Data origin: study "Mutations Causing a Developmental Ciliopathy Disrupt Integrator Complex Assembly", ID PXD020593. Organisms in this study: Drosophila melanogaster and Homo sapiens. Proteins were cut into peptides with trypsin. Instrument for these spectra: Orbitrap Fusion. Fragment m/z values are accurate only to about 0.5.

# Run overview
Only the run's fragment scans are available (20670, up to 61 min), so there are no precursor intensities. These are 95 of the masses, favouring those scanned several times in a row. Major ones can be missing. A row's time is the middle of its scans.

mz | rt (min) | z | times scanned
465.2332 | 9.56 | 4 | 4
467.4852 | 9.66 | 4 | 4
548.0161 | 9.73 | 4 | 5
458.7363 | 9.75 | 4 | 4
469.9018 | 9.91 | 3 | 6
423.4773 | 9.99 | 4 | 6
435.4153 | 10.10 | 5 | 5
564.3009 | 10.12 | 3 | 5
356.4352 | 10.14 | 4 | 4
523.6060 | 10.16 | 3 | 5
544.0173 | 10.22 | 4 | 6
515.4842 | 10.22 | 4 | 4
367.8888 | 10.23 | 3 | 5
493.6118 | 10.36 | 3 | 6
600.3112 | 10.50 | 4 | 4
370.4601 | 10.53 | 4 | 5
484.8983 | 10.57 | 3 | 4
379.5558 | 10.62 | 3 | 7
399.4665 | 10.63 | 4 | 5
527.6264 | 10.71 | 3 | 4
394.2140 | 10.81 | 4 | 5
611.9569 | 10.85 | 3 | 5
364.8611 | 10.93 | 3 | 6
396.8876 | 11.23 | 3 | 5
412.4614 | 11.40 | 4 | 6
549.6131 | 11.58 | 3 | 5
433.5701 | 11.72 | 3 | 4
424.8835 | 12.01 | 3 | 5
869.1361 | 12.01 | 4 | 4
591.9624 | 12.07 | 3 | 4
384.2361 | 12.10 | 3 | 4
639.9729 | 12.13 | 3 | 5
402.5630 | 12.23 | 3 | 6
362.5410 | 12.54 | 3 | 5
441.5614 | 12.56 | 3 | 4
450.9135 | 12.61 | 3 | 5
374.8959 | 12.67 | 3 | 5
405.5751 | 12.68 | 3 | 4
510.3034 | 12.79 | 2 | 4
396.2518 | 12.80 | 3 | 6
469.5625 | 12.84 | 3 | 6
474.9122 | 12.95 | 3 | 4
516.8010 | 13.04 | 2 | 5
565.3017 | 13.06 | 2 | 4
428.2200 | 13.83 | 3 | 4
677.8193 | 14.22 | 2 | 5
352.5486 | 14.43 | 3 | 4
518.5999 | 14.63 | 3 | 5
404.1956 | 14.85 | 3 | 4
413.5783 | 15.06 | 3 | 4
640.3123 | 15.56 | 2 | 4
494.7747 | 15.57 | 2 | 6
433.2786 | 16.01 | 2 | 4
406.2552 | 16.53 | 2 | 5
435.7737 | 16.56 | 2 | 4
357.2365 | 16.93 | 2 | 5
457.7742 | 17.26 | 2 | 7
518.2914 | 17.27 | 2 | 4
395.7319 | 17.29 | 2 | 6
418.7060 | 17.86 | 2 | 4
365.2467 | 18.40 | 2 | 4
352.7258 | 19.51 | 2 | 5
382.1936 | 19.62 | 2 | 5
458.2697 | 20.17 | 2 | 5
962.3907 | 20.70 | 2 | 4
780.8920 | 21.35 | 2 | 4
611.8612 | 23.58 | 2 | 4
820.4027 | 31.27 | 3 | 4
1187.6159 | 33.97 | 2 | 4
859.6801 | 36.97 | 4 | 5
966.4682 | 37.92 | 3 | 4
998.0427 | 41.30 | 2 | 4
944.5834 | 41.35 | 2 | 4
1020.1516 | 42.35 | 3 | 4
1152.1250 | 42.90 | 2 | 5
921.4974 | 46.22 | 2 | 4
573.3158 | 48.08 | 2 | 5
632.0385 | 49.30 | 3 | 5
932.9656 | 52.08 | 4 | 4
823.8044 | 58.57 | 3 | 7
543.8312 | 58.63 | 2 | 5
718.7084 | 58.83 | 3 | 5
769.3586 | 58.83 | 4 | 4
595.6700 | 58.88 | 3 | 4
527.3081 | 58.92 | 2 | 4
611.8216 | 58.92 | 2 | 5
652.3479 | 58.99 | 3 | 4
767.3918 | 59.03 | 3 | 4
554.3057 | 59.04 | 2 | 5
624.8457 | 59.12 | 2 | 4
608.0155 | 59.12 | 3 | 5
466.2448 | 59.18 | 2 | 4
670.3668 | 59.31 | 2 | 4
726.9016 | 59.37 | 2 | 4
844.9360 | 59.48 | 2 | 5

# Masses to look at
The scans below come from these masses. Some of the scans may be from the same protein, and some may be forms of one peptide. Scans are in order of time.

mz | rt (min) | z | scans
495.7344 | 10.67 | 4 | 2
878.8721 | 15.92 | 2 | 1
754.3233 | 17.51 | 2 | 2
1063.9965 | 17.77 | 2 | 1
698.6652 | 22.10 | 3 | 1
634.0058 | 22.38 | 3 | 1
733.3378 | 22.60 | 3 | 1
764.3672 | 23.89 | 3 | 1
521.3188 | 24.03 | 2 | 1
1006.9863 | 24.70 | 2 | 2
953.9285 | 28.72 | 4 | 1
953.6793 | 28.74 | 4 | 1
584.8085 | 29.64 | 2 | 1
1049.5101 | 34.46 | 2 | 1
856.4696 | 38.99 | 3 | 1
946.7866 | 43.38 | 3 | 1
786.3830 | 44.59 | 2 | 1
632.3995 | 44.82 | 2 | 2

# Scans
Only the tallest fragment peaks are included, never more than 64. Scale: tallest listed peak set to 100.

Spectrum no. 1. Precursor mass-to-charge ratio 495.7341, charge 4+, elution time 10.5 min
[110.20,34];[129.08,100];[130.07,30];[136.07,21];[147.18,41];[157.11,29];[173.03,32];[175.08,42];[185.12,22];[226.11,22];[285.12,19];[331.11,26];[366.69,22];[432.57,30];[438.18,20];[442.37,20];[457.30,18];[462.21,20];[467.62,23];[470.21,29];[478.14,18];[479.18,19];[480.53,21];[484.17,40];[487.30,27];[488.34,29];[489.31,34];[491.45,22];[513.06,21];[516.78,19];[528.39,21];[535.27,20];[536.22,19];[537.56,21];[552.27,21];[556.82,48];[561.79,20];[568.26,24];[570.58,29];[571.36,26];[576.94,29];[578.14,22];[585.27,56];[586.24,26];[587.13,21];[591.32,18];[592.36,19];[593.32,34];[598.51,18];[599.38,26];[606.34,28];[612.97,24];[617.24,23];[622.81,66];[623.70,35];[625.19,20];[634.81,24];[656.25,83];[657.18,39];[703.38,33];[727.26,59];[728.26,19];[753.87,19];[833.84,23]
Plausible peptides:
  IAEC(+57.02)THFEQHAATATHR (confidence 99%)
From: Transcriptional adapter 2b (Ada2b, Q8I8V0)
Interpreted peaks:
175.08  y1+
484.17  y4+
585.27  y5+
656.25  y6+
727.26  y7+
432.57  y8++
634.81  y11++
703.38  y12++
753.87  y13++
833.84  y14++
185.12  b2+
491.45  prec-H2O++++
586.24  y5+ M+1
657.18  y6+ M+1
728.26  y7+ M+1

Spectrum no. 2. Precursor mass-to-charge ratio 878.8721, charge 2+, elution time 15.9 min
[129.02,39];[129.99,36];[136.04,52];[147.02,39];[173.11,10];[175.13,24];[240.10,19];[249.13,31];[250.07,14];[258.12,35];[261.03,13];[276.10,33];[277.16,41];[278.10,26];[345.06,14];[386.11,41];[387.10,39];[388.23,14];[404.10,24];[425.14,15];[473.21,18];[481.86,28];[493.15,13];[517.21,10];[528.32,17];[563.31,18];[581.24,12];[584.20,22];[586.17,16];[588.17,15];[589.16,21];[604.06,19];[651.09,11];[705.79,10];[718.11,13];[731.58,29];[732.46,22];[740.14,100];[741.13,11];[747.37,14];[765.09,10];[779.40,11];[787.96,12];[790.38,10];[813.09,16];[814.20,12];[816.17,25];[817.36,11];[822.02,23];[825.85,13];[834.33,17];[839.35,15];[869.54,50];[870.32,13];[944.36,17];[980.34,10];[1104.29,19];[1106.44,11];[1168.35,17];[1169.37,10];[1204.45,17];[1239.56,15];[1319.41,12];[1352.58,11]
Plausible peptides:
  YNC(+57.02)TNC(+57.02)QDDIQGIR (confidence 99%)
From: Transcriptional adapter 2b (Ada2b, Q8I8V0)
Interpreted peaks:
175.13  y1+
345.06  y3+
473.21  y4+
586.17  y5+
816.17  y7+
944.36  y8+
1104.29  y9+
1319.41  y11+
740.14  y12++
813.09  b6+
261.03  b2-NH3+
869.54  prec-H2O++
817.36  y7+ M+1

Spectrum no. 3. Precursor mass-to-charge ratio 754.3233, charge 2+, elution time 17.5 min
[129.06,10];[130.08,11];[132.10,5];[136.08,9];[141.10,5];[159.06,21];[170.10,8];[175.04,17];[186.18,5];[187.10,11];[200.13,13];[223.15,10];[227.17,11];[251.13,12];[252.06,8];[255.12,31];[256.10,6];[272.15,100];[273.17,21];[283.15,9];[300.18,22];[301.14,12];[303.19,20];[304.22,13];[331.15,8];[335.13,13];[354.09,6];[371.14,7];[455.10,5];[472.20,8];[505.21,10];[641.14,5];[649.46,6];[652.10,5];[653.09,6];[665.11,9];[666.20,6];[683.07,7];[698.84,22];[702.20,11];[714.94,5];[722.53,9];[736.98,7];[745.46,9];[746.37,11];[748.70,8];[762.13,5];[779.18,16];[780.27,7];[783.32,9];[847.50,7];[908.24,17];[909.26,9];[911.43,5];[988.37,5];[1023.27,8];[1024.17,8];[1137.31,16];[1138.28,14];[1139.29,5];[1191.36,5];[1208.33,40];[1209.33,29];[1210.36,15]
Plausible peptides:
  WIANDENC(+57.02)GIC(+57.02)R (confidence 99%)
From: Anaphase-promoting complex subunit 11 (lmgA, Q7KA43)
Interpreted peaks:
175.04  y1+
335.13  y2+
505.21  y4+
665.11  y5+
779.18  y6+
908.24  y7+
1023.27  y8+
1137.31  y9+
1208.33  y10+
300.18  b2+
371.14  b3+
762.13  y6-NH3+
1191.36  y10-NH3+
354.09  b3-NH3+
272.15  a2+
745.46  prec-H2O++
780.27  y6+ M+1
909.26  y7+ M+1
1138.28  y9+ M+1
1209.33  y10+ M+1

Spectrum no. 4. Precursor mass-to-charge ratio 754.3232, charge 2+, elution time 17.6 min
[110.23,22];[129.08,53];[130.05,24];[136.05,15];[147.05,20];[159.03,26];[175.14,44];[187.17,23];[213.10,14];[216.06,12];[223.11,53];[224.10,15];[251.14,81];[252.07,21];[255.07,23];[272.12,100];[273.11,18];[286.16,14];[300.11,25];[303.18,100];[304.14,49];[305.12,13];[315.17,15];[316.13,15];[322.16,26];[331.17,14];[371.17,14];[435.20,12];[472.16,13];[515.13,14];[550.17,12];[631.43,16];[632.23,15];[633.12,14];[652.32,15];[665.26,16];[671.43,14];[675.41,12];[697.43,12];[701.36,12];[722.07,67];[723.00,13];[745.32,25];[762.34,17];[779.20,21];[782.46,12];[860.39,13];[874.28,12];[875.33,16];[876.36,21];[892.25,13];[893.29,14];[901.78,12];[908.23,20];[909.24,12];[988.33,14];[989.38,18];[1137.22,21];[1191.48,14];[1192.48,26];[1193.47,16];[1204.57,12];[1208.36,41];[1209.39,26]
Same precursor as scan 3 and at about the same time. The peaks in common include that scan's b2+, b3+, y1+, y5+, y6+, y7+, y9+ and y10+.
Plausible peptides:
  WIANDENC(+57.02)GIC(+57.02)R (confidence 99%)
From: Anaphase-promoting complex subunit 11 (lmgA, Q7KA43)
Interpreted peaks:
175.14  y1+
665.26  y5+
779.20  y6+
908.23  y7+
1137.22  y9+
1208.36  y10+
300.11  b2+
371.17  b3+
272.12  a2+
745.32  prec-H2O++
909.24  y7+ M+1
1209.39  y10+ M+1

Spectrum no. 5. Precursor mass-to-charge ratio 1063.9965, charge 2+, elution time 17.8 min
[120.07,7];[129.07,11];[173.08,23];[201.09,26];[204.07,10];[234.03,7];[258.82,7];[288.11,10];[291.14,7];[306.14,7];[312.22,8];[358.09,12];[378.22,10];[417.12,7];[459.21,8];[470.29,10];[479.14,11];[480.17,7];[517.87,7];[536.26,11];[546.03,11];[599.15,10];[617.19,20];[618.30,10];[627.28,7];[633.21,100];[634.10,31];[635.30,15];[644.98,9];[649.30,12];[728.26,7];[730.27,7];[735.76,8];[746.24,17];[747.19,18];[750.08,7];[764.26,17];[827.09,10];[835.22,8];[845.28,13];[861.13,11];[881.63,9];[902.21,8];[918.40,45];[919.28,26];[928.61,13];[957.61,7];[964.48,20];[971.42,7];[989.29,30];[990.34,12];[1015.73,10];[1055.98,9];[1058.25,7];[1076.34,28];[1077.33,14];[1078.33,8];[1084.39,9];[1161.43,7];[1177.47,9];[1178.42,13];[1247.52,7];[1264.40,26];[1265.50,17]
Plausible peptides:
  TVFGTEEVSTSAGNNPGTSGSK (confidence 99%)
From: Achintya, isoform C (achi, A1Z916)
Interpreted peaks:
234.03  y2+
291.14  y3+
378.22  y4+
479.14  y5+
536.26  y6+
633.21  y7+
747.19  y8+
861.13  y9+
918.40  y10+
989.29  y11+
1076.34  y12+
1177.47  y13+
1264.40  y14+
201.09  b2+
764.26  b7+
129.07  y1-H2O+
730.27  y8-NH3+
971.42  y11-H2O+
1058.25  y12-H2O+
1247.52  y14-NH3+
617.19  b6-H2O+
746.24  b7-H2O+
845.28  b8-H2O+
173.08  a2+
835.22  a8+
120.07  imm F
618.30  b6-H2O+ M+1
634.10  y7+ M+1
919.28  y10+ M+1
990.34  y11+ M+1
1077.33  y12+ M+1
1265.50  y14+ M+1

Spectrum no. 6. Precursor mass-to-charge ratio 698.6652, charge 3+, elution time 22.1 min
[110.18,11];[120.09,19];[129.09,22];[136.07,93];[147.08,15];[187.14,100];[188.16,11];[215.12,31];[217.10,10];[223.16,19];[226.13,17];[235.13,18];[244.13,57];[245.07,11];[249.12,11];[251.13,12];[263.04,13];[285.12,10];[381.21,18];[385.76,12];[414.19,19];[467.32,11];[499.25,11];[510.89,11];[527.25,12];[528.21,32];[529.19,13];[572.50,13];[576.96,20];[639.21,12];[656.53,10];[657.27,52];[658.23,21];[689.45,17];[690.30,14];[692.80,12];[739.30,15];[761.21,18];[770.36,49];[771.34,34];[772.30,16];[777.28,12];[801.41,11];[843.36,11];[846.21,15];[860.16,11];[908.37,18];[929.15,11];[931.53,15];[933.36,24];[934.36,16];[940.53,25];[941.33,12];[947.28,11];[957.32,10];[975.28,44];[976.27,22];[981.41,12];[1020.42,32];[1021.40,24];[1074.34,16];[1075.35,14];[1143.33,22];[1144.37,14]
Plausible peptides:
  TLYDHTDEVSYLEFHPK (confidence 99%)
From: Cleavage stimulation factor subunit 1 (CstF50, Q9V9V0)
Interpreted peaks:
147.08  y1+
244.13  y2+
381.21  y3+
528.21  y4+
657.27  y5+
770.36  y6+
385.76  y6++
933.36  y7+
467.32  y7++
1020.42  y8+
510.89  y8++
801.41  y13++
940.53  y15++
215.12  b2+
975.28  b8+
1074.34  b9+
129.09  y1-H2O+
226.13  y2-H2O+
931.53  y15-H2O++
957.32  b8-H2O+
187.14  a2+
692.80  prec-H2O+++
120.09  imm F
136.07  imm Y
529.19  y4+ M+1
658.23  y5+ M+1
934.36  y7+ M+1
976.27  b8+ M+1
1021.40  y8+ M+1

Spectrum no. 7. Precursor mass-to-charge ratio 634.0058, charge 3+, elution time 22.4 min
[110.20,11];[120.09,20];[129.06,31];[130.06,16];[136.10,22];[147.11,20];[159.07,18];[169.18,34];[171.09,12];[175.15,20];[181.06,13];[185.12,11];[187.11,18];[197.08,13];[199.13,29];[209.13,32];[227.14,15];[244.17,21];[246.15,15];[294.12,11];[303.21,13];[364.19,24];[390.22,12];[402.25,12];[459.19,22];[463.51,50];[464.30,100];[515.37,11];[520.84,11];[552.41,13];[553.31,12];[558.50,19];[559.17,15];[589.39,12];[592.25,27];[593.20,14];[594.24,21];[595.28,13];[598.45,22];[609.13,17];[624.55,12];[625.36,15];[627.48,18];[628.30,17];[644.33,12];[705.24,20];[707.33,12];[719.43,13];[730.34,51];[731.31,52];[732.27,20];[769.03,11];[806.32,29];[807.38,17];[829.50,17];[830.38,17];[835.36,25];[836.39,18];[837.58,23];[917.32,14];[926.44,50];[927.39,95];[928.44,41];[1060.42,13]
Plausible peptides:
  LLHVMIAGMQTLSDKDK (confidence 99%)
From: Cleavage stimulation factor subunit 1 (CstF50, Q9V9V0)
Interpreted peaks:
147.11  y1+
390.22  y3+
592.25  y5+
705.24  y6+
806.32  y7+
719.43  y13++
769.03  y14++
837.58  y15++
227.14  b2+
364.19  b3+
594.24  b5+
707.33  b6+
835.36  b8+
598.45  b11++
129.06  y1-H2O+
209.13  b2-H2O+
199.13  a2+
110.20  imm H
807.38  y7+ M+1

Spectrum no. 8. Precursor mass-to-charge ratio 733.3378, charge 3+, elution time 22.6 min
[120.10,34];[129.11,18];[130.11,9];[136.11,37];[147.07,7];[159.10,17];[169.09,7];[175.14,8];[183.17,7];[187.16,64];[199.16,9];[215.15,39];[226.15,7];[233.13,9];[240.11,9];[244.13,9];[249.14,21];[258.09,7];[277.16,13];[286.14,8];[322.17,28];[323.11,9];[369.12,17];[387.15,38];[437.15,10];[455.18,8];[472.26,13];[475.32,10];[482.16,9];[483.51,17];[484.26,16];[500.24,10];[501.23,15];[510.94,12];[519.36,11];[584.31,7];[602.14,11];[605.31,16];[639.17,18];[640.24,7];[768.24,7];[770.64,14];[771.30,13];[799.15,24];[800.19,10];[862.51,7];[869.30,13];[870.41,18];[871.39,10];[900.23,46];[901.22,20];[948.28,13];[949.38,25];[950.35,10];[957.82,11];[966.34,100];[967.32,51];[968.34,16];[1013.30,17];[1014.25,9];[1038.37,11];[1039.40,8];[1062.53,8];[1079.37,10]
Plausible peptides:
  YITHSPNGPAFLTC(+57.02)SDDFR (confidence 99%)
From: Cleavage stimulation factor subunit 1 (CstF50, Q9V9V0)
Interpreted peaks:
175.14  y1+
322.17  y2+
437.15  y3+
639.17  y5+
799.15  y6+
900.23  y7+
1013.30  y8+
258.09  b4++
602.14  b5+
870.41  b8+
1038.37  b10+
949.38  b9-H2O+
475.32  b9-H2O++
771.30  b14-H2O++
249.14  a2+ or b4-H2O++
120.10  imm F
136.11  imm Y
640.24  y5+ M+1
800.19  y6+ M+1
871.39  b8+ M+1
901.22  y7+ M+1
950.35  b9-H2O+ M+1
1014.25  y8+ M+1
1039.40  b10+ M+1

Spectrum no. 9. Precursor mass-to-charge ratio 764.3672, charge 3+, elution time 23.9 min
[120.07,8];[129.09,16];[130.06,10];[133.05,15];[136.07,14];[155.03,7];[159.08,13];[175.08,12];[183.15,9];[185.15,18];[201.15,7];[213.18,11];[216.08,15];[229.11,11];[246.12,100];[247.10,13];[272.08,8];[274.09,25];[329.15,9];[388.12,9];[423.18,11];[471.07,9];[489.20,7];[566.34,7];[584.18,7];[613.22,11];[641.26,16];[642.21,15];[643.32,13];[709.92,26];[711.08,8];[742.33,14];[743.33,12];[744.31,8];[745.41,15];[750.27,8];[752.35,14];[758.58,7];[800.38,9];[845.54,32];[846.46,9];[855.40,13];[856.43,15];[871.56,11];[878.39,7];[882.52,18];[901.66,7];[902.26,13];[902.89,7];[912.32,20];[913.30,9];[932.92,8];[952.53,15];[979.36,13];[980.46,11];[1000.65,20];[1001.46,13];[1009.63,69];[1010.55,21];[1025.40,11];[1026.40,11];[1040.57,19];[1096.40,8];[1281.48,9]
Plausible peptides:
  C(+57.02)INTIAEAHGGAAIC(+57.02)SLEFTR (confidence 99%)
From: Cleavage stimulation factor subunit 1 (CstF50, Q9V9V0)
Interpreted peaks:
175.08  y1+
423.18  y3+
752.35  y6+
912.32  y7+
1025.40  y8+
1096.40  y9+
613.22  y11++
1281.48  y12+
641.26  y12++
709.92  y13++
745.41  y14++
845.54  y16++
902.26  y17++
952.53  y18++
1009.63  y19++
274.09  b2+
388.12  b3+
489.20  b4+
855.40  b8-H2O+
856.43  b8-NH3+
133.05  a1+
246.12  a2+
758.58  prec-H2O+++
120.07  imm F
913.30  y7+ M+1

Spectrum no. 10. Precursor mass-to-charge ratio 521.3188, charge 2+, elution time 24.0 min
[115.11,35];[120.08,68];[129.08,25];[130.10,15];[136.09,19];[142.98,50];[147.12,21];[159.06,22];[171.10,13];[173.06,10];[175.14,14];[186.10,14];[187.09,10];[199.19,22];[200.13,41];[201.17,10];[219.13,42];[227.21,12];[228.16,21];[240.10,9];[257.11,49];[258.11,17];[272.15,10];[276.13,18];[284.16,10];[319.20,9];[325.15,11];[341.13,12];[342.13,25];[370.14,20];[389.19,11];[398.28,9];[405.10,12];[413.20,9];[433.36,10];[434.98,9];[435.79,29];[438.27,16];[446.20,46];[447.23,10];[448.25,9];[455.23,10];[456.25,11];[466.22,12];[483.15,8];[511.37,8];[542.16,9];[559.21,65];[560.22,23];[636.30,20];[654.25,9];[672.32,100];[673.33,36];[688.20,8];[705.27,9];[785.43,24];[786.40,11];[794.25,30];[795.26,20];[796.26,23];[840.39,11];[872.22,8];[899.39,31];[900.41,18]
Plausible peptides:
  AANILLGLEK (confidence 99%)
From: Nucleosomal histone kinase 1 (ball, Q7KRY6)
Interpreted peaks:
147.12  y1+
276.13  y2+
389.19  y3+
446.20  y4+
559.21  y5+
672.32  y6+
785.43  y7+
899.39  y8+
142.98  b2+
257.11  b3+
370.14  b4+
483.15  b5+
240.10  b3-NH3+
466.22  b5-NH3+
636.30  b7-NH3+
115.11  a2+
342.13  a4+
447.23  y4+ M+1
560.22  y5+ M+1
673.33  y6+ M+1
786.40  y7+ M+1
900.41  y8+ M+1

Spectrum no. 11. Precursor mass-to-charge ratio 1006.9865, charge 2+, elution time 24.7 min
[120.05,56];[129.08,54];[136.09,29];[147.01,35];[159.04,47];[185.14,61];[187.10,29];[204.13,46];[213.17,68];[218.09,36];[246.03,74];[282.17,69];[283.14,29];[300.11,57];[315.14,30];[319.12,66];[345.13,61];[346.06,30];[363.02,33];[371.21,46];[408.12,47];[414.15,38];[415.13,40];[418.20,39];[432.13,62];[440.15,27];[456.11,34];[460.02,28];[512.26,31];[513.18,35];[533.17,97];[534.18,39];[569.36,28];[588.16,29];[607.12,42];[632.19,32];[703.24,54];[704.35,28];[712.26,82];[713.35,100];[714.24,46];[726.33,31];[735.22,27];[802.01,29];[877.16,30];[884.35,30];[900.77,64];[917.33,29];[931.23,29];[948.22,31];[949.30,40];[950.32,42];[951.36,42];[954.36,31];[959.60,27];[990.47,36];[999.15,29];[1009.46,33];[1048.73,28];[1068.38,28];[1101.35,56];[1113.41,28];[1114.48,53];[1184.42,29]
Plausible peptides:
  AGAFSC(+57.02)DGSLVATGSVDASIK (confidence 90%)
From: Cleavage stimulation factor subunit 1 (CstF50, Q9V9V0)
Interpreted peaks:
147.01  y1+
418.20  y4+
533.17  y5+
632.19  y6+
129.08  b2+
120.05  imm F
534.18  y5+ M+1

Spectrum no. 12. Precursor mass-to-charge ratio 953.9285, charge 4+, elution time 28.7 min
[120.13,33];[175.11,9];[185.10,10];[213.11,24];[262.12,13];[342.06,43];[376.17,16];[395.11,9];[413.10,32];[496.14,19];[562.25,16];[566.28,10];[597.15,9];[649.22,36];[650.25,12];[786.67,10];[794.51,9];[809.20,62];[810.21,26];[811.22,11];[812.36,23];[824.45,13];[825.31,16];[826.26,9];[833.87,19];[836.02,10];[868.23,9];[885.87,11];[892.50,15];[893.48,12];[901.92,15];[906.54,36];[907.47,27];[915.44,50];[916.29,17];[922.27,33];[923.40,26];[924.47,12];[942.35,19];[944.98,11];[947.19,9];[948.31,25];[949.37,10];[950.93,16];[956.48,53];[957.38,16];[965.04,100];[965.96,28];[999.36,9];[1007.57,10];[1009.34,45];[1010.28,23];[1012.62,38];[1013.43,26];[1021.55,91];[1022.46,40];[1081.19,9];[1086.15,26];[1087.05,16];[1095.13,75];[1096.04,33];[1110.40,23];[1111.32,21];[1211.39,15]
Plausible peptides:
  QEHQTEAVFNHTEDYVLFPDEATTSLC(+57.02)SWNSR selected as M+1 (confidence 99%)
From: Cleavage stimulation factor subunit 1 (CstF50, Q9V9V0)
Interpreted peaks:
175.11  y1+
376.17  y3+
562.25  y4+
649.22  y5+
809.20  y6+
922.27  y7+
1009.34  y8+
1110.40  y9+
1211.39  y10+
812.36  y14++
885.87  y15++
942.35  y16++
395.11  b3+
413.10  b7++
833.87  b14++
915.44  b15++
965.04  b16++
1021.55  b17++
1095.13  b18++
262.12  y2+ or b4++
120.13  imm F
650.25  y5+ M+1
810.21  y6+ M+1
1010.28  y8+ M+1

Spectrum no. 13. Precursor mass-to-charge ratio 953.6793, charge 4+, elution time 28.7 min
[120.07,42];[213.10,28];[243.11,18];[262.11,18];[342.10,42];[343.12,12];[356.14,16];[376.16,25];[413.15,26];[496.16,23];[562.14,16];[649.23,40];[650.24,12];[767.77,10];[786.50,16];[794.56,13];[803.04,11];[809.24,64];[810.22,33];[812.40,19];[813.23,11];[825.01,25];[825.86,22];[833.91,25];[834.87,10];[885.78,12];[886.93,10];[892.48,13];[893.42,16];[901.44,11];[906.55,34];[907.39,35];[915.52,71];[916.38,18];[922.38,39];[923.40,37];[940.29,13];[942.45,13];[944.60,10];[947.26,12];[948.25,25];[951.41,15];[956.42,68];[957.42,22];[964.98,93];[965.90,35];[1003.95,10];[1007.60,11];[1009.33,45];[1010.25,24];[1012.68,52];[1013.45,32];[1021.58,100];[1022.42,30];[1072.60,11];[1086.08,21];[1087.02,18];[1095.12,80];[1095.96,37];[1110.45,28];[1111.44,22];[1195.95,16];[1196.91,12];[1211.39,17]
Plausible peptides:
  QEHQTEAVFNHTEDYVLFPDEATTSLC(+57.02)SWNSR (confidence 99%)
From: Cleavage stimulation factor subunit 1 (CstF50, Q9V9V0)
Interpreted peaks:
262.11  y2+
376.16  y3+
562.14  y4+
649.23  y5+
809.24  y6+
922.38  y7+
1009.33  y8+
1110.45  y9+
1211.39  y10+
812.40  y14++
942.45  y16++
1195.95  y20++
413.15  b7++
833.91  b14++
915.52  b15++
964.98  b16++
1021.58  b17++
1095.12  b18++
1086.08  b18-H2O++
120.07  imm F
650.24  y5+ M+1
810.22  y6+ M+1
1010.25  y8+ M+1
1111.44  y9+ M+1

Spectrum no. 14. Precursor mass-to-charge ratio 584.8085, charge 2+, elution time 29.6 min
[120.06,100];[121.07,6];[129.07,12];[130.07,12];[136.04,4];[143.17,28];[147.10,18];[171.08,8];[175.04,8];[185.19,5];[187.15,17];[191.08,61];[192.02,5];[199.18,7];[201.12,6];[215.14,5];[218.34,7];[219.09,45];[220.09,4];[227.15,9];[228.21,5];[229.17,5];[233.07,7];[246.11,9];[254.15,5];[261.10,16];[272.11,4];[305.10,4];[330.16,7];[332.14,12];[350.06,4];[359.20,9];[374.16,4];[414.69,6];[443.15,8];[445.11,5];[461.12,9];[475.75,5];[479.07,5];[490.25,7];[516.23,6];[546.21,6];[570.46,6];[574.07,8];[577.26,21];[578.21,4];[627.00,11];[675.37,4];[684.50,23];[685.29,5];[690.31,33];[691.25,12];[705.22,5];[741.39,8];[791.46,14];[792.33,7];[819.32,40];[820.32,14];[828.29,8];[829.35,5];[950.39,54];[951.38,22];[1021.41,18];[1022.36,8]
Plausible peptides:
  FAMELSMLVK (confidence 99%)
From: Cleavage stimulation factor subunit 1 (CstF50, Q9V9V0)
Interpreted peaks:
147.10  y1+
246.11  y2+
359.20  y3+
490.25  y4+
577.26  y5+
690.31  y6+
819.32  y7+
950.39  y8+
475.75  y8++
1021.41  y9+
219.09  b2+
350.06  b3+
479.07  b4+
129.07  y1-H2O+
130.07  y1-NH3+
201.12  b2-H2O+
332.14  b3-H2O+
461.12  b4-H2O+
191.08  a2+
578.21  y5+ M+1
691.25  y6+ M+1
820.32  y7+ M+1
951.38  y8+ M+1

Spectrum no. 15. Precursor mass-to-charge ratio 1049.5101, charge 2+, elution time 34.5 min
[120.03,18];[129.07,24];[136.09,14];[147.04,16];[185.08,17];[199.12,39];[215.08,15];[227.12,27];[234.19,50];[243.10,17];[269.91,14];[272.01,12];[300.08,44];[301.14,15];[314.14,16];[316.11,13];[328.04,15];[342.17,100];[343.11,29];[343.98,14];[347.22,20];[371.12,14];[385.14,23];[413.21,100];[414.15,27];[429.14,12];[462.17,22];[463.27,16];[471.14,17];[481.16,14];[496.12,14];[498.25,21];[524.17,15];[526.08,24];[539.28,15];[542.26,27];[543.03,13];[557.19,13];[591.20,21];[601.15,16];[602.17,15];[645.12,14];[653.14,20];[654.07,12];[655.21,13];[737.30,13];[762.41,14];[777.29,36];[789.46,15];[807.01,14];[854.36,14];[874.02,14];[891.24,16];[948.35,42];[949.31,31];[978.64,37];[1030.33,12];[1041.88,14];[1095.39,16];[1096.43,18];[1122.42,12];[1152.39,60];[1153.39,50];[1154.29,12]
Plausible peptides:
  LLDAIEQYGFGNWEDISK (confidence 99%)
From: Transcriptional adapter 2b (Ada2b, Q8I8V0)
Interpreted peaks:
147.04  y1+
234.19  y2+
347.22  y3+
462.17  y4+
591.20  y5+
777.29  y6+
891.24  y7+
948.35  y8+
1095.39  y9+
1152.39  y10+
227.12  b2+
342.17  b3+
413.21  b4+
655.21  b6+
129.07  y1-H2O+
199.12  a2+
314.14  a3+
385.14  a4+
498.25  a5+
120.03  imm F
136.09  imm Y
414.15  b4+ M+1
949.31  y8+ M+1
1153.39  y10+ M+1

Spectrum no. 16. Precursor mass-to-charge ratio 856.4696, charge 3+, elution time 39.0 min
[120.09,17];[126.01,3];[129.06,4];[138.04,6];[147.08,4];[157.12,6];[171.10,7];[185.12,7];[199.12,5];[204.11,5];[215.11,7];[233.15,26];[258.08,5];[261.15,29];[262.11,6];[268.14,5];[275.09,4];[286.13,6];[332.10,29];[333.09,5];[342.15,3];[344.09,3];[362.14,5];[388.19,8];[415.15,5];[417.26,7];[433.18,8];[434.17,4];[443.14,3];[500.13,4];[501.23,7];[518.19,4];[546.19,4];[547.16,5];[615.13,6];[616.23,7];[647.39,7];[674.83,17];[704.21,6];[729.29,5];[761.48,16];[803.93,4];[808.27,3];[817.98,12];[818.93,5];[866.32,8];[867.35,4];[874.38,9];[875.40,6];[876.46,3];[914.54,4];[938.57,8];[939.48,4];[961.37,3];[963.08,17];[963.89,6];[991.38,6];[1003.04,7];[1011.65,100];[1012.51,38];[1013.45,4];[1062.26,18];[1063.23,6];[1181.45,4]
Plausible peptides:
  FLAITPPFTGDILWEHLDILQK (confidence 99%)
From: ETS-like protein pointed (pnt, P51023)
Interpreted peaks:
147.08  y1+
275.09  y2+
138.04  y2++
388.19  y3+
501.23  y4+
616.23  y5+
729.29  y6+
1181.45  y9+
914.54  y15++
963.08  y16++
1011.65  y17++
674.83  y17+++
1062.26  y18++
261.15  b2+
332.10  b3+
546.19  b5+
129.06  y1-H2O+
258.08  y2-NH3+
233.15  a2+
120.09  imm F

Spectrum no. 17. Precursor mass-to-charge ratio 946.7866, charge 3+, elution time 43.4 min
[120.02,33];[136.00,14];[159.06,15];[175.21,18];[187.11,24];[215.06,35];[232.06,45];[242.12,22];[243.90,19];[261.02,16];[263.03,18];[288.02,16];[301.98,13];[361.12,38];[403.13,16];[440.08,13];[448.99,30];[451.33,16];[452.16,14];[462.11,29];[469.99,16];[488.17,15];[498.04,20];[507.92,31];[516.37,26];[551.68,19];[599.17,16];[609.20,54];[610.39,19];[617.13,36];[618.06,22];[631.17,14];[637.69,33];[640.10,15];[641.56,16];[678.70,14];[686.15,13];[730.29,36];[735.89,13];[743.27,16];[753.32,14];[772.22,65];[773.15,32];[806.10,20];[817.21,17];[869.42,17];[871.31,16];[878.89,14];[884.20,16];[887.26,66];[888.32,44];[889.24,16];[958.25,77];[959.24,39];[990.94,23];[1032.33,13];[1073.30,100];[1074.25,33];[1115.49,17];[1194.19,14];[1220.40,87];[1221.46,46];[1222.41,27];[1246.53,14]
Plausible peptides:
  VDPGTFLSASASLSATLFDADYFTEGR (confidence 99%)
From: Isoform 2 of Box A-binding factor (srp, P52172-2)
Interpreted peaks:
232.06  y2+
361.12  y3+
462.11  y4+
609.20  y5+
772.22  y6+
887.26  y7+
958.25  y8+
1073.30  y9+
1220.40  y10+
215.06  b2+
469.99  b5+
617.13  b6+
730.29  b7+
817.21  b8+
1246.53  b13+
599.17  b6-H2O+
753.32  y13++ or b16++
1115.49  b22++ or b12-H2O+
120.02  imm F
136.00  imm Y
610.39  y5+ M+1
773.15  y6+ M+1
959.24  y8+ M+1
1074.25  y9+ M+1
1221.46  y10+ M+1

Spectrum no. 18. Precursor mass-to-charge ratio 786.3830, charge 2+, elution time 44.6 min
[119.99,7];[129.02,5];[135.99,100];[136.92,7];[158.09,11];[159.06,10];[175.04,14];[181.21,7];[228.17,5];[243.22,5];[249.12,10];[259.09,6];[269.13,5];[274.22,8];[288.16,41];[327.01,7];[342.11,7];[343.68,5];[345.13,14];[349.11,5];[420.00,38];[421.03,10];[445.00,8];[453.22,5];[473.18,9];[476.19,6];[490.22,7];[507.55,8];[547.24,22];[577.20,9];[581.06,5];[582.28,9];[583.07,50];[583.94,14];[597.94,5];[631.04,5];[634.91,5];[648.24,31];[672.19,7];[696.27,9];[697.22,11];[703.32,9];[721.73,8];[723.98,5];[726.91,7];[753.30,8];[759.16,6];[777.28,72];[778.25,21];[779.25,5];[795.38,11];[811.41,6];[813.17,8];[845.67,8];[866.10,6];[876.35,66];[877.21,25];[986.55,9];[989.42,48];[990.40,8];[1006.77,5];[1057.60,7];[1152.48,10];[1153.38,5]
Plausible peptides:
  C(+39.99)LYYLVETAMAVR (confidence 70%)
  other (confidence 30%)
From: Achintya, isoform C (achi, A1Z916), if the peptide is right
Interpreted peaks:
175.04  y1+
274.22  y2+
345.13  y3+
476.19  y4+
547.24  y5+
648.24  y6+
876.35  y8+
989.42  y9+
1152.48  y10+
577.20  y10++
420.00  b3+
583.07  b4+
696.27  b5+
795.38  b6+
158.09  y1-NH3+
135.99  imm Y
421.03  b3+ M+1
583.94  b4+ M+1
877.21  y8+ M+1
990.40  y9+ M+1
1153.38  y10+ M+1

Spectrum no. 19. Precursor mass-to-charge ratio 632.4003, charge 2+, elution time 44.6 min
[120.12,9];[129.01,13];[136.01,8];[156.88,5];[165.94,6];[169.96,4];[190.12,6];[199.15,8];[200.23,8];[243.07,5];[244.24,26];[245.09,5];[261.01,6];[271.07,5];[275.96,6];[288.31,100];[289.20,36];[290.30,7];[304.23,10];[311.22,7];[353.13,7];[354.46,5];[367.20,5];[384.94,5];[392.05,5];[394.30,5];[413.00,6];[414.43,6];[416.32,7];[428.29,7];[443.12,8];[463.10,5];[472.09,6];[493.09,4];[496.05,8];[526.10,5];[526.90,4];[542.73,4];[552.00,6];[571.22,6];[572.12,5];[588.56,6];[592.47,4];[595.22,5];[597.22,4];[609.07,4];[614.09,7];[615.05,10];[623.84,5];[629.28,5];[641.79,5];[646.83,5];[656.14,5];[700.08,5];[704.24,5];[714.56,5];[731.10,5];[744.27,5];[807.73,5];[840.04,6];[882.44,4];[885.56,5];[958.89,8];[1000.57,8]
Plausible peptides: no reliable match

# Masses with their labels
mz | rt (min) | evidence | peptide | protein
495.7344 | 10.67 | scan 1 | IAEC(+57.02)THFEQHAATATHR | Ada2b
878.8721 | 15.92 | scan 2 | YNC(+57.02)TNC(+57.02)QDDIQGIR | Ada2b
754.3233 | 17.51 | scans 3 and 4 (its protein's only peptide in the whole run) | WIANDENC(+57.02)GIC(+57.02)R | lmgA (rests on one peptide)
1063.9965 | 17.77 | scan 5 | TVFGTEEVSTSAGNNPGTSGSK | achi
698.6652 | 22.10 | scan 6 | TLYDHTDEVSYLEFHPK | CstF50
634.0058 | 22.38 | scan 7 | LLHVMIAGMQTLSDKDK | CstF50
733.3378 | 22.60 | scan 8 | YITHSPNGPAFLTC(+57.02)SDDFR | CstF50
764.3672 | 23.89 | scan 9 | C(+57.02)INTIAEAHGGAAIC(+57.02)SLEFTR | CstF50
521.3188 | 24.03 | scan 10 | AANILLGLEK | ball
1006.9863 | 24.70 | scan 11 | AGAFSC(+57.02)DGSLVATGSVDASIK | CstF50
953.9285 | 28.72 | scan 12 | QEHQTEAVFNHTEDYVLFPDEATTSLC(+57.02)SWNSR selected as M+1 | CstF50
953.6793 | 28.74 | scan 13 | QEHQTEAVFNHTEDYVLFPDEATTSLC(+57.02)SWNSR | CstF50
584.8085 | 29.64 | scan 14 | FAMELSMLVK | CstF50
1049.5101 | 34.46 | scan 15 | LLDAIEQYGFGNWEDISK | Ada2b
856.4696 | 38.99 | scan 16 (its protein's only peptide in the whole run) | FLAITPPFTGDILWEHLDILQK | pnt (rests on one peptide)
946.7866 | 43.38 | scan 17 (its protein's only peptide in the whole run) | VDPGTFLSASASLSATLFDADYFTEGR | srp (rests on one peptide)
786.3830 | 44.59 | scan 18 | C(+39.99)LYYLVETAMAVR (uncertain) | achi, if the peptide is right
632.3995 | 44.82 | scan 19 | unassigned | -

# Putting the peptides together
- Scans 1, 2 and 15: 3 peptides of Transcriptional adapter 2b (Ada2b, Q8I8V0). These scans cover residues 11-24, 82-99 and 304-320 of its 555 residues.
- Scans 6, 7, 8, 9, 11, 12, 13 and 14: 7 peptides of Cleavage stimulation factor subunit 1 (CstF50, Q9V9V0). These scans cover residues 34-43, 53-69, 111-131, 161-177, 289-309, 346-377 and 395-413 of its 424 residues.